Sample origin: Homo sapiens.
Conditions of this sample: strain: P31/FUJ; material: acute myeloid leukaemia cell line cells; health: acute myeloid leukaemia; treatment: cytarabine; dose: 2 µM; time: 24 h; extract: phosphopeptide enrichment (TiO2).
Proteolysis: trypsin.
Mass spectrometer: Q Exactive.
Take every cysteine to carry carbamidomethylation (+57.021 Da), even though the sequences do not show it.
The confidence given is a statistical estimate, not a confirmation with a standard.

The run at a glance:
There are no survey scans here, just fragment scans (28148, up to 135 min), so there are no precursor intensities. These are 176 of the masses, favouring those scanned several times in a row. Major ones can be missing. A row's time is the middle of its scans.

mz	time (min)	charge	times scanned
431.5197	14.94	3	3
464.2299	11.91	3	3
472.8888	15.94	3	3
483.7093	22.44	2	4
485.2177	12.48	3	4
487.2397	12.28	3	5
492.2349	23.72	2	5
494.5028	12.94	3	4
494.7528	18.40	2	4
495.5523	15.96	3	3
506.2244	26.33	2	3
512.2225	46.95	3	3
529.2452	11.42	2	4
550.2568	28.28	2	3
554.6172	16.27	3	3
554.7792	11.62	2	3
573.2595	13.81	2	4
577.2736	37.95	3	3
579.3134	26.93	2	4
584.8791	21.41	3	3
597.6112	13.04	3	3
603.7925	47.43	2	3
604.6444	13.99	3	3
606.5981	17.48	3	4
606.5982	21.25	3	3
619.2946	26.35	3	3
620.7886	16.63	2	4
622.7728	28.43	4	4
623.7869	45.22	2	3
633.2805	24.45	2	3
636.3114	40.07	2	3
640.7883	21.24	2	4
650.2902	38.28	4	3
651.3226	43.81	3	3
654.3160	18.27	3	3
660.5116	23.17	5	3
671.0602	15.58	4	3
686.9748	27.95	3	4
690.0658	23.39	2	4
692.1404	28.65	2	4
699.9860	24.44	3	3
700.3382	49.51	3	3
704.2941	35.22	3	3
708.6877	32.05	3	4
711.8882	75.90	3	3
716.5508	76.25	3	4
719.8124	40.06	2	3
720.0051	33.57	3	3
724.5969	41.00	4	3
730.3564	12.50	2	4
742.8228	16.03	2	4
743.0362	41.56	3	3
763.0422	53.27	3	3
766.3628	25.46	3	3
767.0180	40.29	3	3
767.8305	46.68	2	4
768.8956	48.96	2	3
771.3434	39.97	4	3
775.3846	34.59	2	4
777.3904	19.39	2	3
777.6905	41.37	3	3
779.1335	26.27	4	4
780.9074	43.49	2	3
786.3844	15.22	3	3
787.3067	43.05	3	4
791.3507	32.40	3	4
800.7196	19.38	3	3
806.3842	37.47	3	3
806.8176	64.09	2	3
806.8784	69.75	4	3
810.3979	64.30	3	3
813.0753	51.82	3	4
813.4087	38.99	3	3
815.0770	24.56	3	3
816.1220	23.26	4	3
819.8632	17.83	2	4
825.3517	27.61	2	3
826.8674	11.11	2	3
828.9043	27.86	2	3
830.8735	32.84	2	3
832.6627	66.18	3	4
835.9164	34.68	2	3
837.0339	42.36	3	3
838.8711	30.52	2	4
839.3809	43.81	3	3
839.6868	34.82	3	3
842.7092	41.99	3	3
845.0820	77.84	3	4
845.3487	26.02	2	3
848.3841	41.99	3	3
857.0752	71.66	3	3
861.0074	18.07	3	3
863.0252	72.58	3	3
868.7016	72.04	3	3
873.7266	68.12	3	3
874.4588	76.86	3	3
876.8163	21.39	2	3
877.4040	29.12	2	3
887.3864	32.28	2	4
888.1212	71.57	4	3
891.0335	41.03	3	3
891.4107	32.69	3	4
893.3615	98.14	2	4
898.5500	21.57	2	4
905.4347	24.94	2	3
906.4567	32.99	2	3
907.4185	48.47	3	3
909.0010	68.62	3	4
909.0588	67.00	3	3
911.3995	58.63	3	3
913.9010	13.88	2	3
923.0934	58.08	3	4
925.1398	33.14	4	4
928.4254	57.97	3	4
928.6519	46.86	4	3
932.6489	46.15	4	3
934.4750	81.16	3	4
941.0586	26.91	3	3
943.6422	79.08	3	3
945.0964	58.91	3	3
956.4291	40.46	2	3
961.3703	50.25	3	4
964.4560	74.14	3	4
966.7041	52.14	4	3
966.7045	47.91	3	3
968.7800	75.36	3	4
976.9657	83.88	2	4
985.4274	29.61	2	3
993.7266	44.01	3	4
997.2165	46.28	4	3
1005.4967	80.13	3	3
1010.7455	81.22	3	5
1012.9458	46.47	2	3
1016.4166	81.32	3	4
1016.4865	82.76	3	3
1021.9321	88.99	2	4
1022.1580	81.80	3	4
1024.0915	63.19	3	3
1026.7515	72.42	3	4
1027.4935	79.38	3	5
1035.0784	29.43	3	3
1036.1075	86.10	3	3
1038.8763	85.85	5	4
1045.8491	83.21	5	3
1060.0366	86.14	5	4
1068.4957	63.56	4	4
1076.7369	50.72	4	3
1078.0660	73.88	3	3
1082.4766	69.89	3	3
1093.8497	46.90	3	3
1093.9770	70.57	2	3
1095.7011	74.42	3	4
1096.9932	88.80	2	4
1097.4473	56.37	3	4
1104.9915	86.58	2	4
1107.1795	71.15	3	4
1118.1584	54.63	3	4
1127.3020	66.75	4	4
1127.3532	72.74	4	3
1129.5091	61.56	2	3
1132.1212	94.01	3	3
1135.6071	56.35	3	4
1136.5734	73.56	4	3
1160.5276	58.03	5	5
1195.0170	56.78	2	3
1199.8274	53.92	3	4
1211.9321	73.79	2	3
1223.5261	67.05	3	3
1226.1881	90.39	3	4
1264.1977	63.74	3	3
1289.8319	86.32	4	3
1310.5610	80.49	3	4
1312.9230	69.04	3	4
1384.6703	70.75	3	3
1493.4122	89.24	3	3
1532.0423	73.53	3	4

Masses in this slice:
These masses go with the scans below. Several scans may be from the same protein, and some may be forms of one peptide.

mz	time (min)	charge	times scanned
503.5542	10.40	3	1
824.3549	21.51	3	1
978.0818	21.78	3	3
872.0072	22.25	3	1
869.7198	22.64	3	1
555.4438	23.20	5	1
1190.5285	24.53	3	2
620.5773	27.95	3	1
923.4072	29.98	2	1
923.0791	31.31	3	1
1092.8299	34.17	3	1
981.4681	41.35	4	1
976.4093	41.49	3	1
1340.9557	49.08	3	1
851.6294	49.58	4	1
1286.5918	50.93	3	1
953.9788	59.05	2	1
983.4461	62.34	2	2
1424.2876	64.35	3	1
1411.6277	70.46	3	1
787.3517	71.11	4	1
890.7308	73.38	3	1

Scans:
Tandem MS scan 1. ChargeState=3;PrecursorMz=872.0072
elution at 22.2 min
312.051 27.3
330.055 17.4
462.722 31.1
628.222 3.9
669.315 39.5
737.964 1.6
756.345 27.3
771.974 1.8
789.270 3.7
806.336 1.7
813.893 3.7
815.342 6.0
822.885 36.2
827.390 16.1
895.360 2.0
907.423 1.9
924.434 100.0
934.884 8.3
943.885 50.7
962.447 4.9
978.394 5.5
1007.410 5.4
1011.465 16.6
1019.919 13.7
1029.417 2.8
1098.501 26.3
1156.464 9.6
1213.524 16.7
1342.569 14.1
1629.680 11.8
Annotated peaks:
669.315: y5
756.345: y6
827.390: y7
924.434: y8
462.722: y8 2+
1011.465: y9
1098.501: y10
1213.524: y11
1342.569: y12
1629.680: y15
815.342: y15 2+
895.360: y16 2+
943.885: y17 2+
806.336: y15-H2O 2+
934.884: y17-H2O 2+
978.394: y18-H3PO4 2+
Top candidate: VSTGDTS[Phospho]PCGTEEDSSPASPMHER (probable)
From: Uncharacterized protein KIAA0930 (KIAA0930, Q6ICG6)

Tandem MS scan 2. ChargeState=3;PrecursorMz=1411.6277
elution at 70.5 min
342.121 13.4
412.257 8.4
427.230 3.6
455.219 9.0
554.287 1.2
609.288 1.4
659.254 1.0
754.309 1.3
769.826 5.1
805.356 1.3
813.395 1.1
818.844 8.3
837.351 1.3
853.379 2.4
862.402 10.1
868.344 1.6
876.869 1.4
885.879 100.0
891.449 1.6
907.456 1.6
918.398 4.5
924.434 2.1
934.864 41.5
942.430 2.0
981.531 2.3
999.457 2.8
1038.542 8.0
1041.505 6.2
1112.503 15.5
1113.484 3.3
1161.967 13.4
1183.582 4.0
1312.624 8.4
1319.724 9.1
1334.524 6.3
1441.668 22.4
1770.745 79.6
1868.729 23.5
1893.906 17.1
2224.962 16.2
Annotated peaks:
1868.729: y16
934.864: y16 2+
1161.967: y20 2+
813.395: b8
1041.505: b10
1183.582: b12
1312.624: b13
1441.668: b14
918.398: y8-H3PO4
1334.524: y12-H3PO4
837.351: y15-H3PO4 2+
1770.745: y16-H3PO4
885.879: y16-H3PO4 2+
2224.962: y20-H3PO4
924.434: b9-H2O
609.288: internal PPLEGD
Top candidate: LGLGIDEDEVAAEEP[Oxidation]NAAVPDEIPPLEGDEDAS[Phospho]RMEEVD with an M+1 precursor (possible) or LGLGIDEDEVAAEEPNAAVP[Oxidation]DEIPPLEGDEDAS[Phospho]RMEEVD with an M+1 precursor (unlikely)
Too few site-determining ions to place the modification firmly.
From: Heat shock protein HSP 90-beta (HSP90AB1, P08238)

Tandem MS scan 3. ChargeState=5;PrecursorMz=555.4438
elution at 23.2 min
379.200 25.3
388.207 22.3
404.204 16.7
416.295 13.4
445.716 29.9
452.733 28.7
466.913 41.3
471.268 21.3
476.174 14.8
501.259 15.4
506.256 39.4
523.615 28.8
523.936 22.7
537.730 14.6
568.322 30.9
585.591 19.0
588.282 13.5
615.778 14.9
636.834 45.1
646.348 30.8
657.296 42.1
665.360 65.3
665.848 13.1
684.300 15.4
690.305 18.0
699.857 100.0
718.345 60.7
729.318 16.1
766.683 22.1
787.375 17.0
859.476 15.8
Annotated peaks:
416.295: y3
646.348: y5
388.207: y6 2+
445.716: y7 2+
766.683: y19 3+
476.174: b4
379.200: y6-H2O 2+
537.730: y9-H2O 2+
Top candidate: NM[Oxidation]VDLVNTHHLHS[Phospho]SSDDEDDRLK (unlikely) or NM[Oxidation]VDLVNTHHLHSSS[Phospho]DDEDDRLK (unlikely) or NM[Oxidation]VDLVNTHHLHSS[Phospho]SDDEDDRLK (unlikely) or NM[Oxidation]VDLVNT[Phospho]HHLHSSSDDEDDRLK (unlikely)
Too few site-determining ions to place the modification firmly.
From: Serine/threonine-protein phosphatase 6 regulatory subunit 1 (PPP6R1, Q9UPN7), if the peptide is right

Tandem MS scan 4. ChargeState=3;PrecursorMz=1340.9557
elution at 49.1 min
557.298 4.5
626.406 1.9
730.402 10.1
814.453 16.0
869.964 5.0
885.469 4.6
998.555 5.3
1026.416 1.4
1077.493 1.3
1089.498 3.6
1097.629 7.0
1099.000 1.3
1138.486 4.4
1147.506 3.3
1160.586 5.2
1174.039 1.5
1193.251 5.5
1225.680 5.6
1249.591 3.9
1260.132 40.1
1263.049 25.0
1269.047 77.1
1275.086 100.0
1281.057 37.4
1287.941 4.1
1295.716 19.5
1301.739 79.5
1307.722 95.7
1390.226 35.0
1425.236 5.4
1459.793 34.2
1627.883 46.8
Annotated peaks:
557.298: y5
885.469: y8
998.555: y9
1097.629: y10
1225.680: y11
1459.793: y13
730.402: y13 2+
1627.883: y15
814.453: y15 2+
1390.226: y24 2+
869.964: y16-NH3 2+
1147.506: b20-H3PO4 2+
Top candidate: SSTS[Phospho]PCGTSKS[Phospho]PNREWEVLQPAPHQVITNLPEGVR with an M+2 precursor (unlikely) or S[Phospho]STS[Phospho]PCGTSKSPNREWEVLQPAPHQVITNLPEGVR with an M+2 precursor (unlikely) or S[Phospho]STSPCGTSKS[Phospho]PNREWEVLQPAPHQVITNLPEGVR with an M+2 precursor (unlikely)
Too few site-determining ions to place the modification firmly.
From: Nuclear receptor corepressor 1 (NCOR1, O75376), if the peptide is right

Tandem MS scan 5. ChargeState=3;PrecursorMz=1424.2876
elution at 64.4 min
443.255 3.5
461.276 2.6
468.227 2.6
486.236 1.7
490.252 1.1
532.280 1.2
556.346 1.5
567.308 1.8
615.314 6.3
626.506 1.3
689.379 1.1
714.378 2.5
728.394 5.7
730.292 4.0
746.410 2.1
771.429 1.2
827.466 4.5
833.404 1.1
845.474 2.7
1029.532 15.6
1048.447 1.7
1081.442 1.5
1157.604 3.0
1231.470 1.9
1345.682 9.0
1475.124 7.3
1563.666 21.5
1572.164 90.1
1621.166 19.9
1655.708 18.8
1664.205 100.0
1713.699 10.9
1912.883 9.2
Annotated peaks:
833.404: y8
1029.532: y10
1345.682: y13
1912.883: y17
461.276: b4
689.379: b6
746.410: b7
845.474: b8
1621.166: b28 2+
1475.124: y26-H3PO4 2+
1664.205: y30-H3PO4 2+
556.346: b5-H2O
728.394: b7-H2O
827.466: b8-H2O
1572.164: b28-H3PO4 2+
Top candidate: FIVTLDGVPSPPGYMS[Phospho]DQEEDMCFEGMKPVNQTAASNK with an M+1 precursor (possible) or FIVTLDGVPS[Phospho]PPGYMSDQEEDMCFEGMKPVNQTAASNK with an M+1 precursor (unlikely)
Too few site-determining ions to place the modification firmly.
From: Zinc finger CCCH domain-containing protein 14 (ZC3H14, Q6PJT7), if the peptide is right

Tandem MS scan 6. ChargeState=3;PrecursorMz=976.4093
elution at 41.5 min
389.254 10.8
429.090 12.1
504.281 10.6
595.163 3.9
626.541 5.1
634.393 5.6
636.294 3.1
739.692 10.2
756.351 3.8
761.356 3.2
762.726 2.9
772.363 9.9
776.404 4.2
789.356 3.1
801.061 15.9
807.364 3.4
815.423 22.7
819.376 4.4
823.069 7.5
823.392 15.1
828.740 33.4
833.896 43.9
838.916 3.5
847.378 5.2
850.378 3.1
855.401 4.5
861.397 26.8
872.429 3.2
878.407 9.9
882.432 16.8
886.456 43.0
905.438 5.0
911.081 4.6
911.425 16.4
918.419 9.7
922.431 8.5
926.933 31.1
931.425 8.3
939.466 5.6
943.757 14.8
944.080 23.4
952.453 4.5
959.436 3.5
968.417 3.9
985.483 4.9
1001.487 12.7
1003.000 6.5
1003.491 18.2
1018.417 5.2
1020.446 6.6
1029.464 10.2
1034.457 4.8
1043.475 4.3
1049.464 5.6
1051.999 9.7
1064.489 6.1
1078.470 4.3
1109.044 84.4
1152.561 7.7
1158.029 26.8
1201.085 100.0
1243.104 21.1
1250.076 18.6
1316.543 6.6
Annotated peaks:
389.254: y3
504.281: y4
815.423: y7
886.456: y8
1001.487: y9
819.376: y14 2+
931.425: y16 2+
1051.999: y18 2+
1158.029: y20 2+
1250.076: y22 2+
429.090: b3
838.916: y15-H3PO4 2+
882.432: y16-H3PO4 2+
922.431: y16-H2O 2+
1003.000: y18-H3PO4 2+
1043.475: y18-NH3 2+
1109.044: y20-H3PO4 2+
1152.561: y21-H3PO4 2+
1201.085: y22-H3PO4 2+
595.163: b5-H2O
968.417: b9-H3PO4
850.378: b15-H3PO4 2+
943.757: parent-H3PO4 3+
Top candidate: S[Phospho]CTPSPDQISHRAS[Phospho]LEDAPVDDLTR (possible) or SCT[Phospho]PSPDQISHRAS[Phospho]LEDAPVDDLTR (unlikely)
Too few site-determining ions to place the modification firmly.
From: Zinc finger CCCH-type antiviral protein 1 (ZC3HAV1, Q7Z2W4)

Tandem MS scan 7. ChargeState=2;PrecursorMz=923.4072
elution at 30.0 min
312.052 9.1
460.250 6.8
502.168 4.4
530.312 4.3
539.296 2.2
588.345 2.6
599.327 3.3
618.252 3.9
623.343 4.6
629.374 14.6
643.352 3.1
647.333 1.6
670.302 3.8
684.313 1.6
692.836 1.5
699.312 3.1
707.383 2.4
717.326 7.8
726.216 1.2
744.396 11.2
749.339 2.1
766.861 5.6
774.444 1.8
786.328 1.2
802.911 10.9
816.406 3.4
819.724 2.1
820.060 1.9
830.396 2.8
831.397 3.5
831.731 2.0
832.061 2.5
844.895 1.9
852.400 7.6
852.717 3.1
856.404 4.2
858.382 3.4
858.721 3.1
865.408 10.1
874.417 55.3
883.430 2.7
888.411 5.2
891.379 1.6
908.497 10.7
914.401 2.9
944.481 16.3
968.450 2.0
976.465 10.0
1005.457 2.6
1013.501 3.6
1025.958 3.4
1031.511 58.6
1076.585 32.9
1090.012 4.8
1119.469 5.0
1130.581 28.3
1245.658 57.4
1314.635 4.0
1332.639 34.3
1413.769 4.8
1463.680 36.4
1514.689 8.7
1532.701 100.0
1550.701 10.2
Annotated peaks:
629.374: y5
744.396: y6
944.481: y8
1031.511: y9
1130.581: y10
1332.639: y12
1463.680: y13
1550.701: y14
1013.501: y9-H2O
1314.635: y12-H2O
1532.701: y14-H2O
766.861: y14-H2O 2+
831.397: y15-NH3 2+
618.252: b6-H3PO4
717.326: b7-H3PO4
1119.469: b11-H3PO4
874.417: parent-H3PO4 2+
914.401: parent-H2O 2+
Top candidate: S[Phospho]KSMSDVSAEDVQNLR (probable) or SKS[Phospho]MSDVSAEDVQNLR (unlikely)
Too few site-determining ions to place the modification firmly.
From: LIM domain only protein 7 (LMO7, Q8WWI1)

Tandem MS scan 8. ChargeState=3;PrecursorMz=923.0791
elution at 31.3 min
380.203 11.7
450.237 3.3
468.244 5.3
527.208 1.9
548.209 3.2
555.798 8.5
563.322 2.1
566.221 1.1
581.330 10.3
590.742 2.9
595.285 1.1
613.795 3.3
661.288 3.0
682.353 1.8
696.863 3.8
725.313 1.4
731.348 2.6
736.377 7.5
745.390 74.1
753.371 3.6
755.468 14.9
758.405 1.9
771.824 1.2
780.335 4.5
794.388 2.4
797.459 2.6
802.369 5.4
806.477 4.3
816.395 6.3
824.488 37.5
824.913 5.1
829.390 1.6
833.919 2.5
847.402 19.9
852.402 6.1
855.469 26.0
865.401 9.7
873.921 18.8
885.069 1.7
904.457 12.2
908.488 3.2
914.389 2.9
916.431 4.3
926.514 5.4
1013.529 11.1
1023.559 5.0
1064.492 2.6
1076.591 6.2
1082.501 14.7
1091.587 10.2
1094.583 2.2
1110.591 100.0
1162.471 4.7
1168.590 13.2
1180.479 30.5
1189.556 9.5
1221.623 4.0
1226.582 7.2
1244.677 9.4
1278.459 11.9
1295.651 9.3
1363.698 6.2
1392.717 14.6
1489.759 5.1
Annotated peaks:
758.405: y7
855.469: y8
926.514: y9
1013.529: y10
1110.591: y11
555.798: y11 2+
1295.651: y13
1392.717: y14
696.863: y14 2+
1489.759: y15
745.390: y15 2+
1168.590: y23 2+
1278.459: b11
908.488: y9-H2O
1221.623: y12-NH3
736.377: y15-H2O 2+
1180.479: b11-H3PO4
590.742: b11-H3PO4 2+
780.335: b15-H3PO4 2+
Top candidate: S[Phospho]PS[Phospho]PPTQHTGQPPGQPSAPSQLSAPR (probable)
From: Rho GTPase-activating protein 17 (ARHGAP17, Q68EM7)

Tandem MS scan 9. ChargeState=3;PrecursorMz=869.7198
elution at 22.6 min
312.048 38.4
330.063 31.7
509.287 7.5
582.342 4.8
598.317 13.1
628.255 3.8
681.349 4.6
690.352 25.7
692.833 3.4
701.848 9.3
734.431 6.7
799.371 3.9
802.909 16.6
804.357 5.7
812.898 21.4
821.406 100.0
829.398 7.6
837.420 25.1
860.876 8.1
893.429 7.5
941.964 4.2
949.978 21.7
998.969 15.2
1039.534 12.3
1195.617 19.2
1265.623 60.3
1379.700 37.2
Annotated peaks:
509.287: y4
734.431: y6
1195.617: y10
598.317: y10 2+
1379.700: y12
690.352: y12 2+
802.909: y14 2+
998.969: y17 2+
1265.623: y11-NH3
681.349: y12-H2O 2+
837.420: y15-H3PO4 2+
949.978: y17-H3PO4 2+
Top candidate: DTLS[Phospho]NPQS[Phospho]PQPSPYNSPKPQHK (possible) or DT[Phospho]LSNPQS[Phospho]PQPSPYNSPKPQHK (unlikely)
Too few site-determining ions to place the modification firmly.
From: E3 ubiquitin-protein ligase NEDD4-like (NEDD4L, Q96PU5)

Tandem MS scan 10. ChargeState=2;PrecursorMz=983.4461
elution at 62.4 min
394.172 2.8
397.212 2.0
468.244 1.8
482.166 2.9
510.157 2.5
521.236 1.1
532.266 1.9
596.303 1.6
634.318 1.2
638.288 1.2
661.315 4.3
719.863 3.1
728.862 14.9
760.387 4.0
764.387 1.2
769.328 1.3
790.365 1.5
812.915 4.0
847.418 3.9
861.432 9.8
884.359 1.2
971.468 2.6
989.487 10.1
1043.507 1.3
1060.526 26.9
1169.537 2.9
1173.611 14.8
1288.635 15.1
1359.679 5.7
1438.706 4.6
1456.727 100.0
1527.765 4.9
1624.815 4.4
Annotated peaks:
661.315: y6
760.387: y7
847.418: y8
1288.635: y12
1359.679: y13
1456.727: y14
728.862: y14 2+
510.157: b4
1438.706: y14-H2O
719.863: y14-H2O 2+
482.166: a4
Top candidate: S[Phospho]EVNPARMGPSVGSQQEL (probable)
From: Mitotic checkpoint serine/threonine-protein kinase BUB1 (BUB1, O43683)

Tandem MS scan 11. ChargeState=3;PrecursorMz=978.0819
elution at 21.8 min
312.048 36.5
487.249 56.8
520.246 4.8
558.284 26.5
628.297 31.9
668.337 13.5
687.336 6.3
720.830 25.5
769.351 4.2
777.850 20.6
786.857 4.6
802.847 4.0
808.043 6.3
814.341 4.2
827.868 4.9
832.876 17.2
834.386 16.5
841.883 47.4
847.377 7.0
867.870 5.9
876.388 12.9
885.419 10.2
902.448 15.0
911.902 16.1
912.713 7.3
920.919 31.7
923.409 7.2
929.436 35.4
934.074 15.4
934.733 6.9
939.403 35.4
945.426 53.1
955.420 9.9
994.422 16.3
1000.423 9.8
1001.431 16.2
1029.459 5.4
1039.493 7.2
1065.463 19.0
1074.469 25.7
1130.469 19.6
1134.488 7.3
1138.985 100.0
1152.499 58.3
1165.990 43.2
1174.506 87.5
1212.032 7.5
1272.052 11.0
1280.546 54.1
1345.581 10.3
Annotated peaks:
487.249: y4
558.284: y5
687.336: y6
834.386: y7
994.422: y8
1065.463: y9
1152.499: y10
1280.546: y11
1000.423: b8
1134.488: y10-H2O
668.337: b6-H3PO4
902.448: b8-H3PO4
1039.493: b9-H3PO4
628.297: b11-H3PO4 2+
720.830: b13-H3PO4 2+
777.850: b14-H3PO4 2+
841.883: b15-H3PO4 2+
885.419: b16-H3PO4 2+
920.919: b17-H3PO4 2+
1074.469: b19-H3PO4 2+
1138.985: b20-H3PO4 2+
1174.506: b21-H3PO4 2+
945.426: parent-H3PO4 3+
Top candidate: S[Phospho]VEDVRPHHTDANNQSACFEAPDQK (confident)
From: Protein PRRC2C (PRRC2C, Q9Y520)

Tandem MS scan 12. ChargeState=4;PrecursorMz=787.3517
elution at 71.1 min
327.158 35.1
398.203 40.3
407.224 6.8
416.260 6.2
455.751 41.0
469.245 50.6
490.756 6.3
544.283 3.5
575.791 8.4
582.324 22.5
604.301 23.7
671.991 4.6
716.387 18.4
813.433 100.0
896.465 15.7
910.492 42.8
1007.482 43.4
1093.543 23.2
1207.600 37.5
Annotated peaks:
416.260: y4
716.387: y7
813.433: y8
407.224: y8 2+
910.492: y9
455.751: y9 2+
398.203: b5
469.245: b6
582.324: b7
1093.543: y12-H3PO4
575.791: y13-H3PO4 2+
1207.600: y14-H3PO4
604.301: y14-H3PO4 2+
1007.482: y26-H3PO4 2+
Top candidate: [Acetyl]-AAAAAALSGAGT[Phospho]PPAGGGAGGGGAGGGGS[Phospho]PPGGWAVAR (likely) or [Acetyl]-AAAAAALS[Phospho]GAGTPPAGGGAGGGGAGGGGS[Phospho]PPGGWAVAR (unlikely)
Too few site-determining ions to place the modification firmly.
From: Forkhead box protein K2 (FOXK2, Q01167)

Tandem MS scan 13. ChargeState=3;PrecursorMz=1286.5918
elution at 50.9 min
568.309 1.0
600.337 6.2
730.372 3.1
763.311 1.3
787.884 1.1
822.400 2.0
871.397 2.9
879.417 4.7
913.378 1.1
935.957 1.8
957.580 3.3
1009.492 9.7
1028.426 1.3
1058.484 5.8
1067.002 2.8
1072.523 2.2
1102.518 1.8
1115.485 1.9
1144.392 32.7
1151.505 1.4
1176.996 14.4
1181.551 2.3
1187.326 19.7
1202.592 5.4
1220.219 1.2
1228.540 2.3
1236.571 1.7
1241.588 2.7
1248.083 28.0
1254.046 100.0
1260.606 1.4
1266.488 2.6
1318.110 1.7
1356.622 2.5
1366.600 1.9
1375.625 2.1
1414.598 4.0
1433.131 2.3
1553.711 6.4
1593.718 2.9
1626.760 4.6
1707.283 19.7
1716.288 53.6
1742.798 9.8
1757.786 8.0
Annotated peaks:
957.580: y8
730.372: y12 2+
787.884: y13 2+
871.397: y14 2+
1058.484: y17 2+
1151.505: y19 2+
1366.600: y23 2+
1241.588: b11
1356.622: b12
1742.798: b16
822.400: y14-H3PO4 2+
879.417: y15-H3PO4 2+
935.957: y16-H3PO4 2+
1009.492: y17-H3PO4 2+
1067.002: y18-H3PO4 2+
1102.518: y19-H3PO4 2+
1202.592: y21-H3PO4 2+
1553.711: y27-H3PO4 2+
1716.288: y30-H3PO4 2+
568.309: internal PVENK
Top candidate: TVKPVENKDDDDSIADFLNS[Phospho]DEEEDRVSLQNLK (probable)
From: Zinc finger HIT domain-containing protein 3 (ZNHIT3, Q15649)

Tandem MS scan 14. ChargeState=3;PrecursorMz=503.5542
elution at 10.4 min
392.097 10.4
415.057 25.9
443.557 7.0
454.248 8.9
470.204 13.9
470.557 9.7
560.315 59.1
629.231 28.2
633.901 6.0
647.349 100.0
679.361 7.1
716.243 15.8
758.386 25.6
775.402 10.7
Annotated peaks:
560.315: y5
647.349: y6
775.402: y7
392.097: b3
758.386: y7-NH3
716.243: b7-H2O
Top candidate: SHS[Phospho]PSASQSGSQLR (likely) or S[Phospho]HSPSASQSGSQLR (unlikely)
Too few site-determining ions to place the modification firmly.
From: LIM domain only protein 7 (LMO7, Q8WWI1)

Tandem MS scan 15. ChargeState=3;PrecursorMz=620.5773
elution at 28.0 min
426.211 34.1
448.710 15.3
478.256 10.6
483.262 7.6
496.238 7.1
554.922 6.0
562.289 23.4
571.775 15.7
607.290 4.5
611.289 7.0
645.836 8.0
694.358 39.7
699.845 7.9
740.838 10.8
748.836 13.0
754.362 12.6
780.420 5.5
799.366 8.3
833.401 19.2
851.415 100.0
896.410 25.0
Annotated peaks:
478.256: y4
607.290: y5
754.362: y6
851.415: y7
426.211: y7 2+
833.401: y7-H2O
Top candidate: MS[Phospho]TSQNS[Phospho]IPFEHHGK (unlikely) or MSTS[Phospho]QNS[Phospho]IPFEHHGK (unlikely) or MS[Phospho]TS[Phospho]QNSIPFEHHGK (unlikely) or MST[Phospho]SQNS[Phospho]IPFEHHGK (unlikely)
Too few site-determining ions to place the modification firmly.
From: Isoform 2 of Casein kinase I isoform delta (CSNK1D, P48730-2), if the peptide is right

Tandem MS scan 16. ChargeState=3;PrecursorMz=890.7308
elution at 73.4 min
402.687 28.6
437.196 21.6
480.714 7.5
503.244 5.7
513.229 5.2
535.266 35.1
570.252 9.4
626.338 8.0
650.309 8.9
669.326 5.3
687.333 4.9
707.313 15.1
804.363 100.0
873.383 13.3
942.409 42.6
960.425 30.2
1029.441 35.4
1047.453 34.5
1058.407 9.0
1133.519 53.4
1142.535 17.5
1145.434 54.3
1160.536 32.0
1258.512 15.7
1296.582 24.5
Annotated peaks:
535.266: y4
707.313: y6
804.363: y7
402.687: y7 2+
1058.407: y9
1145.434: y10
1258.512: y11
687.333: b8
873.383: y8-H3PO4
437.196: y8-H3PO4 2+
960.425: y9-H3PO4
480.714: y9-H3PO4 2+
1047.453: y10-H3PO4
1160.536: y11-H3PO4
513.229: b6-H2O
570.252: b7-H2O
669.326: b8-H2O
Top candidate: SESGGLGVSM[Oxidation]VEYVLSSS[Phospho]PGDSCLR with an M+1 precursor (probable)
From: Pumilio homolog 1 (PUM1, Q14671)

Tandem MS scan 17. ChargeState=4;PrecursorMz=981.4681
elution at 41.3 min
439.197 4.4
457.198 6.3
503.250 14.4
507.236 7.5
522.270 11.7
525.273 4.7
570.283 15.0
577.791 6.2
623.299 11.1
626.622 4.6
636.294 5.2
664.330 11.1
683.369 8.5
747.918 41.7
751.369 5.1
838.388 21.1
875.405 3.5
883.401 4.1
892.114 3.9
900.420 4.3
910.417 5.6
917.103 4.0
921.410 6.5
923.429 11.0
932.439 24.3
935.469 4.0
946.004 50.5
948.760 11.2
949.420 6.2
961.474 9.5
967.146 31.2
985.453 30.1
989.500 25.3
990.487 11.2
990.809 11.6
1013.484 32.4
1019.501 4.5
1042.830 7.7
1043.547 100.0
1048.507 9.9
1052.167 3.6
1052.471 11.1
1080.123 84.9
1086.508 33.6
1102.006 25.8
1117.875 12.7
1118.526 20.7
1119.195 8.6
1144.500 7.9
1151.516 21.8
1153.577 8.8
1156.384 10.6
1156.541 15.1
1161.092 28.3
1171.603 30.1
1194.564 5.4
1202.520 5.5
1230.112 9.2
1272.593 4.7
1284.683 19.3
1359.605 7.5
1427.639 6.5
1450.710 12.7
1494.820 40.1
Annotated peaks:
503.250: y5
1043.547: y10
522.270: y10 2+
1171.603: y11
1284.683: y12
1494.820: y14
747.918: y14 2+
946.004: y19 2+
1161.092: y24 2+
967.146: y29 3+
1118.526: y33 3+
1194.564: y35 3+
457.198: b6
570.283: b7
683.369: b8
1153.577: y11-H2O
577.791: y11-NH3 2+
439.197: b6-H2O
1102.006: b25-H3PO4 2+
Top candidate: GAAAADLLSSS[Phospho]PESQHGGTQSPGGGQPLLQPTKVDAAEGR (possible) or GAAAADLLSS[Phospho]SPESQHGGTQSPGGGQPLLQPTKVDAAEGR (unlikely) or GAAAADLLSSSPES[Phospho]QHGGTQSPGGGQPLLQPTKVDAAEGR (unlikely) or GAAAADLLS[Phospho]SSPESQHGGTQSPGGGQPLLQPTKVDAAEGR (unlikely)
Too few site-determining ions to place the modification firmly.
From: Tyrosine-protein phosphatase non-receptor type 23 (PTPN23, Q9H3S7), if the peptide is right

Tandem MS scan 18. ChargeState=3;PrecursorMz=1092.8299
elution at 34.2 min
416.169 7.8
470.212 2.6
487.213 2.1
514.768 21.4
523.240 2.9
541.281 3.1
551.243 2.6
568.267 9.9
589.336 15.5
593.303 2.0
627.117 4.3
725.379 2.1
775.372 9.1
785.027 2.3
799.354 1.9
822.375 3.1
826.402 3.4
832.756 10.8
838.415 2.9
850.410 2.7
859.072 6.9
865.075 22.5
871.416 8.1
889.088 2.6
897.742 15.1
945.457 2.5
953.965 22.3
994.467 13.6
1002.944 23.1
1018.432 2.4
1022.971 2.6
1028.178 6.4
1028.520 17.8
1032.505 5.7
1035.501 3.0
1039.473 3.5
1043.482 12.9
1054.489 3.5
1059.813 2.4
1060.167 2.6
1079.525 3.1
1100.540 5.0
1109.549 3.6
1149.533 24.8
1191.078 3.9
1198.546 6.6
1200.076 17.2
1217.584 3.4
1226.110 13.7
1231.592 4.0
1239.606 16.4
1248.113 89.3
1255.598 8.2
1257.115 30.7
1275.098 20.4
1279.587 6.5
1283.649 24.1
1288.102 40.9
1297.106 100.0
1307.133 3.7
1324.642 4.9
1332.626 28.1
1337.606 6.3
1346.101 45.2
Annotated peaks:
775.372: y7
1028.520: y9
514.768: y9 2+
1002.944: y18 2+
1198.546: y21 2+
1346.101: y24 2+
416.169: b4
953.965: y18-H3PO4 2+
1149.533: y21-H3PO4 2+
1200.076: y22-H3PO4 2+
1297.106: y24-H3PO4 2+
1337.606: y24-NH3 2+
1332.626: y25-H3PO4 2+
568.267: b6-H2O
1060.167: parent-H3PO4 3+
Top candidate: GTQEVAPPTPLT[Phospho]PTSHTANTS[Phospho]PRPVSGMER (possible) or GTQEVAPPT[Phospho]PLTPTSHTANTS[Phospho]PRPVSGMER (unlikely)
Too few site-determining ions to place the modification firmly.
From: Isoform 2 of Casein kinase I isoform delta (CSNK1D, P48730-2) (or a close relative), if the peptide is right

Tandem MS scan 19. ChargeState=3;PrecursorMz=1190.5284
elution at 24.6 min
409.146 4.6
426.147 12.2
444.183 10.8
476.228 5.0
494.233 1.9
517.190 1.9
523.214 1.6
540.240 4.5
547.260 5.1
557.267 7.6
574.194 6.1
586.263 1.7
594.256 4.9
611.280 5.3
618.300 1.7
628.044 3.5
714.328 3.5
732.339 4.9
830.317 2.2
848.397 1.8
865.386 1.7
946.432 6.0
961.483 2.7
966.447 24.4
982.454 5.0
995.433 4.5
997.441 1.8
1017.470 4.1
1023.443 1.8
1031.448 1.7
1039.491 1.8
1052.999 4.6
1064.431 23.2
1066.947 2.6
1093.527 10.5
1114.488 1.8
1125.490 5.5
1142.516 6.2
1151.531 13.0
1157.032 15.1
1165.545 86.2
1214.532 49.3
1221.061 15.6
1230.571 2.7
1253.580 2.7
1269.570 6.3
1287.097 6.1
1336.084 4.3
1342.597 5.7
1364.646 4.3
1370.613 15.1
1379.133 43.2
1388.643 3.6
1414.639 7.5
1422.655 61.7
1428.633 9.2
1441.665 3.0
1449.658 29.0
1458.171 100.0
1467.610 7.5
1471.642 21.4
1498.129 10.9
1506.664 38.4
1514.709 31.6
Annotated peaks:
830.317: y8
1064.431: y10
995.433: y19 2+
1214.532: y24 2+
1471.642: y29 2+
444.183: b4
557.267: b5
1142.516: b11
1253.580: b25 2+
476.228: y5-H3PO4
547.260: y6-H3PO4
618.300: y7-H3PO4
732.339: y8-H3PO4
966.447: y10-H3PO4
1151.531: y12-H3PO4
946.432: y19-H3PO4 2+
1017.470: y21-H3PO4 2+
1052.999: y22-H3PO4 2+
1165.545: y24-H3PO4 2+
1269.570: y25-H2O 2+
1379.133: y28-H3PO4 2+
1422.655: y29-H3PO4 2+
1458.171: y30-H3PO4 2+
1514.709: y31-H3PO4 2+
540.240: b5-NH3
611.280: b6-NH3
997.441: b10-NH3
1125.490: b11-NH3
Top candidate: NNSQIASGQNQPQAAAGSHQLSMGQPHNAAGPS[Phospho]PH (probable)
From: Rho GTPase-activating protein 17 (ARHGAP17, Q68EM7)

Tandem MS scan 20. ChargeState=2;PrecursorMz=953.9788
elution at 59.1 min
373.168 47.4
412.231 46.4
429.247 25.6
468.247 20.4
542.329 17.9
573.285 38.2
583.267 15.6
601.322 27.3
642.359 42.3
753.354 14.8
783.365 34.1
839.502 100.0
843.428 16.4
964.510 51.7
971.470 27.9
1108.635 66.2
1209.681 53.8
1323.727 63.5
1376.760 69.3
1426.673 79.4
Annotated peaks:
429.247: y4
542.329: y5
839.502: y8
373.168: b4
1108.635: y11-H3PO4
1209.681: y12-H3PO4
1323.727: y13-H3PO4
468.247: b5-H2O
583.267: b6-NH3
Top candidate: SGLDLNTSLS[Phospho]PSLLQPGK (possible) or SGLDLNTS[Phospho]LSPSLLQPGK (unlikely)
Too few site-determining ions to place the modification firmly.
From: DNA endonuclease RBBP8 (RBBP8, Q99708)

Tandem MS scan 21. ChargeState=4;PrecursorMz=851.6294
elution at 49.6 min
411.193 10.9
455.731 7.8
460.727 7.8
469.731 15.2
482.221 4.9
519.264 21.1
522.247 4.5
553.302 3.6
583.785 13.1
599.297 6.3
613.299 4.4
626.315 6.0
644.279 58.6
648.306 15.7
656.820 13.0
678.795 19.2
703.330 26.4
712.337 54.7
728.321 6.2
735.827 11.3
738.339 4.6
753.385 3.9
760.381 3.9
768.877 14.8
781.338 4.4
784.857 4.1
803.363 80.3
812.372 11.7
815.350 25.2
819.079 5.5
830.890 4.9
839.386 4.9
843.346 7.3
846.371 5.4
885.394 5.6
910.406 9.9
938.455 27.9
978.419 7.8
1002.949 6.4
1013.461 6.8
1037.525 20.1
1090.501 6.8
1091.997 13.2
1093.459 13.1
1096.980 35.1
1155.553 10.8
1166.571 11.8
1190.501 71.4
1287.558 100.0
Annotated peaks:
728.321: y6
815.350: y7
978.419: y8
1190.501: y10
1287.558: y11
644.279: y11 2+
738.339: b6
839.386: b7
938.455: b8
469.731: b8 2+
1037.525: b9
519.264: b9 2+
1166.571: b10
583.785: b10 2+
648.306: b11 2+
712.337: b12 2+
768.877: b13 2+
678.795: y12-H3PO4 2+
885.394: y16-H3PO4 2+
411.193: b7-H2O 2+
460.727: b8-H2O 2+
703.330: b12-H2O 2+
Top candidate: KDIDHETVVEEQIIGENS[Phospho]PPDYSEYMTGK (confident)
From: Transcriptional repressor protein YY1 (YY1, P25490)

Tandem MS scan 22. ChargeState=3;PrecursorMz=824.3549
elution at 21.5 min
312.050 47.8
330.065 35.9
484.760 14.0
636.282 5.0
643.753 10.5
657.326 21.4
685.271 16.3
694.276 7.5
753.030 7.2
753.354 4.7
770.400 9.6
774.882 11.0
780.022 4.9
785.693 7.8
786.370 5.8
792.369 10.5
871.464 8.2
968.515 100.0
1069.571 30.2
Annotated peaks:
657.326: y6
770.400: y7
871.464: y8
968.515: y9
484.760: y9 2+
1069.571: y10
Top candidate: SS[Phospho]PVNNHHS[Phospho]PGQTPTLGQPEAR (unlikely) or S[Phospho]SPVNNHHS[Phospho]PGQTPTLGQPEAR (unlikely) or S[Phospho]S[Phospho]PVNNHHSPGQTPTLGQPEAR (unlikely)
Too few site-determining ions to place the modification firmly.
From: Centrosomal protein of 170 kDa (CEP170, Q5SW79) (or a close relative), if the peptide is right

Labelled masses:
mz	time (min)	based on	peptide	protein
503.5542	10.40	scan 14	SHS[Phospho]PSASQSGSQLR (site uncertain)	LMO7
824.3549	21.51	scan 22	SS[Phospho]PVNNHHS[Phospho]PGQTPTLGQPEAR (only a guess)	CEP170 (or a close relative), if the peptide is right
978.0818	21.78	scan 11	S[Phospho]VEDVRPHHTDANNQSACFEAPDQK	PRRC2C
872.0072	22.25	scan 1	VSTGDTS[Phospho]PCGTEEDSSPASPMHER	KIAA0930
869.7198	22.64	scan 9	DTLS[Phospho]NPQS[Phospho]PQPSPYNSPKPQHK (site uncertain)	NEDD4L
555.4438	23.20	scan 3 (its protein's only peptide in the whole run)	NM[Oxidation]VDLVNTHHLHS[Phospho]SSDDEDDRLK (only a guess)	PPP6R1, if the peptide is right (rests on one peptide)
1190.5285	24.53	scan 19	NNSQIASGQNQPQAAAGSHQLSMGQPHNAAGPS[Phospho]PH	ARHGAP17
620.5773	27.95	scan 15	MS[Phospho]TSQNS[Phospho]IPFEHHGK (only a guess)	CSNK1D, if the peptide is right
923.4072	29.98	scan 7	S[Phospho]KSMSDVSAEDVQNLR (site uncertain)	LMO7
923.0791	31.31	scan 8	S[Phospho]PS[Phospho]PPTQHTGQPPGQPSAPSQLSAPR	ARHGAP17
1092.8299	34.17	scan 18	GTQEVAPPTPLT[Phospho]PTSHTANTS[Phospho]PRPVSGMER (only a guess)	CSNK1D (or a close relative), if the peptide is right
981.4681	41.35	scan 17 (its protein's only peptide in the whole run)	GAAAADLLSSS[Phospho]PESQHGGTQSPGGGQPLLQPTKVDAAEGR (only a guess)	PTPN23, if the peptide is right (rests on one peptide)
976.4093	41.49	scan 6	S[Phospho]CTPSPDQISHRAS[Phospho]LEDAPVDDLTR (site uncertain)	ZC3HAV1
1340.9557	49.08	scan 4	SSTS[Phospho]PCGTSKS[Phospho]PNREWEVLQPAPHQVITNLPEGVR with an M+2 precursor (only a guess)	NCOR1, if the peptide is right
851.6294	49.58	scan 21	KDIDHETVVEEQIIGENS[Phospho]PPDYSEYMTGK	YY1
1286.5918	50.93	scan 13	TVKPVENKDDDDSIADFLNS[Phospho]DEEEDRVSLQNLK	ZNHIT3
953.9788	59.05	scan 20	SGLDLNTSLS[Phospho]PSLLQPGK (site uncertain)	RBBP8
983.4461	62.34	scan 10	S[Phospho]EVNPARMGPSVGSQQEL	BUB1
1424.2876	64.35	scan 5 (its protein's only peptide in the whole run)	FIVTLDGVPSPPGYMS[Phospho]DQEEDMCFEGMKPVNQTAASNK with an M+1 precursor (only a guess)	ZC3H14, if the peptide is right (rests on one peptide)
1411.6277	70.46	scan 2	LGLGIDEDEVAAEEP[Oxidation]NAAVPDEIPPLEGDEDAS[Phospho]RMEEVD with an M+1 precursor (site uncertain)	HSP90AB1
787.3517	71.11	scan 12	[Acetyl]-AAAAAALSGAGT[Phospho]PPAGGGAGGGGAGGGGS[Phospho]PPGGWAVAR (site uncertain)	FOXK2
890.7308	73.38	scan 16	SESGGLGVSM[Oxidation]VEYVLSSS[Phospho]PGDSCLR with an M+1 precursor	PUM1

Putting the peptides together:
- Scans 7 and 14: 2 peptides of LIM domain only protein 7 (LMO7, Q8WWI1). These scans cover residues 702-717 and 1591-1604 of its 1683 residues.
- Scans 8 and 19: 2 peptides of Rho GTPase-activating protein 17 (ARHGAP17, Q68EM7). These scans cover residues 593-627 and 674-699 of its 881 residues.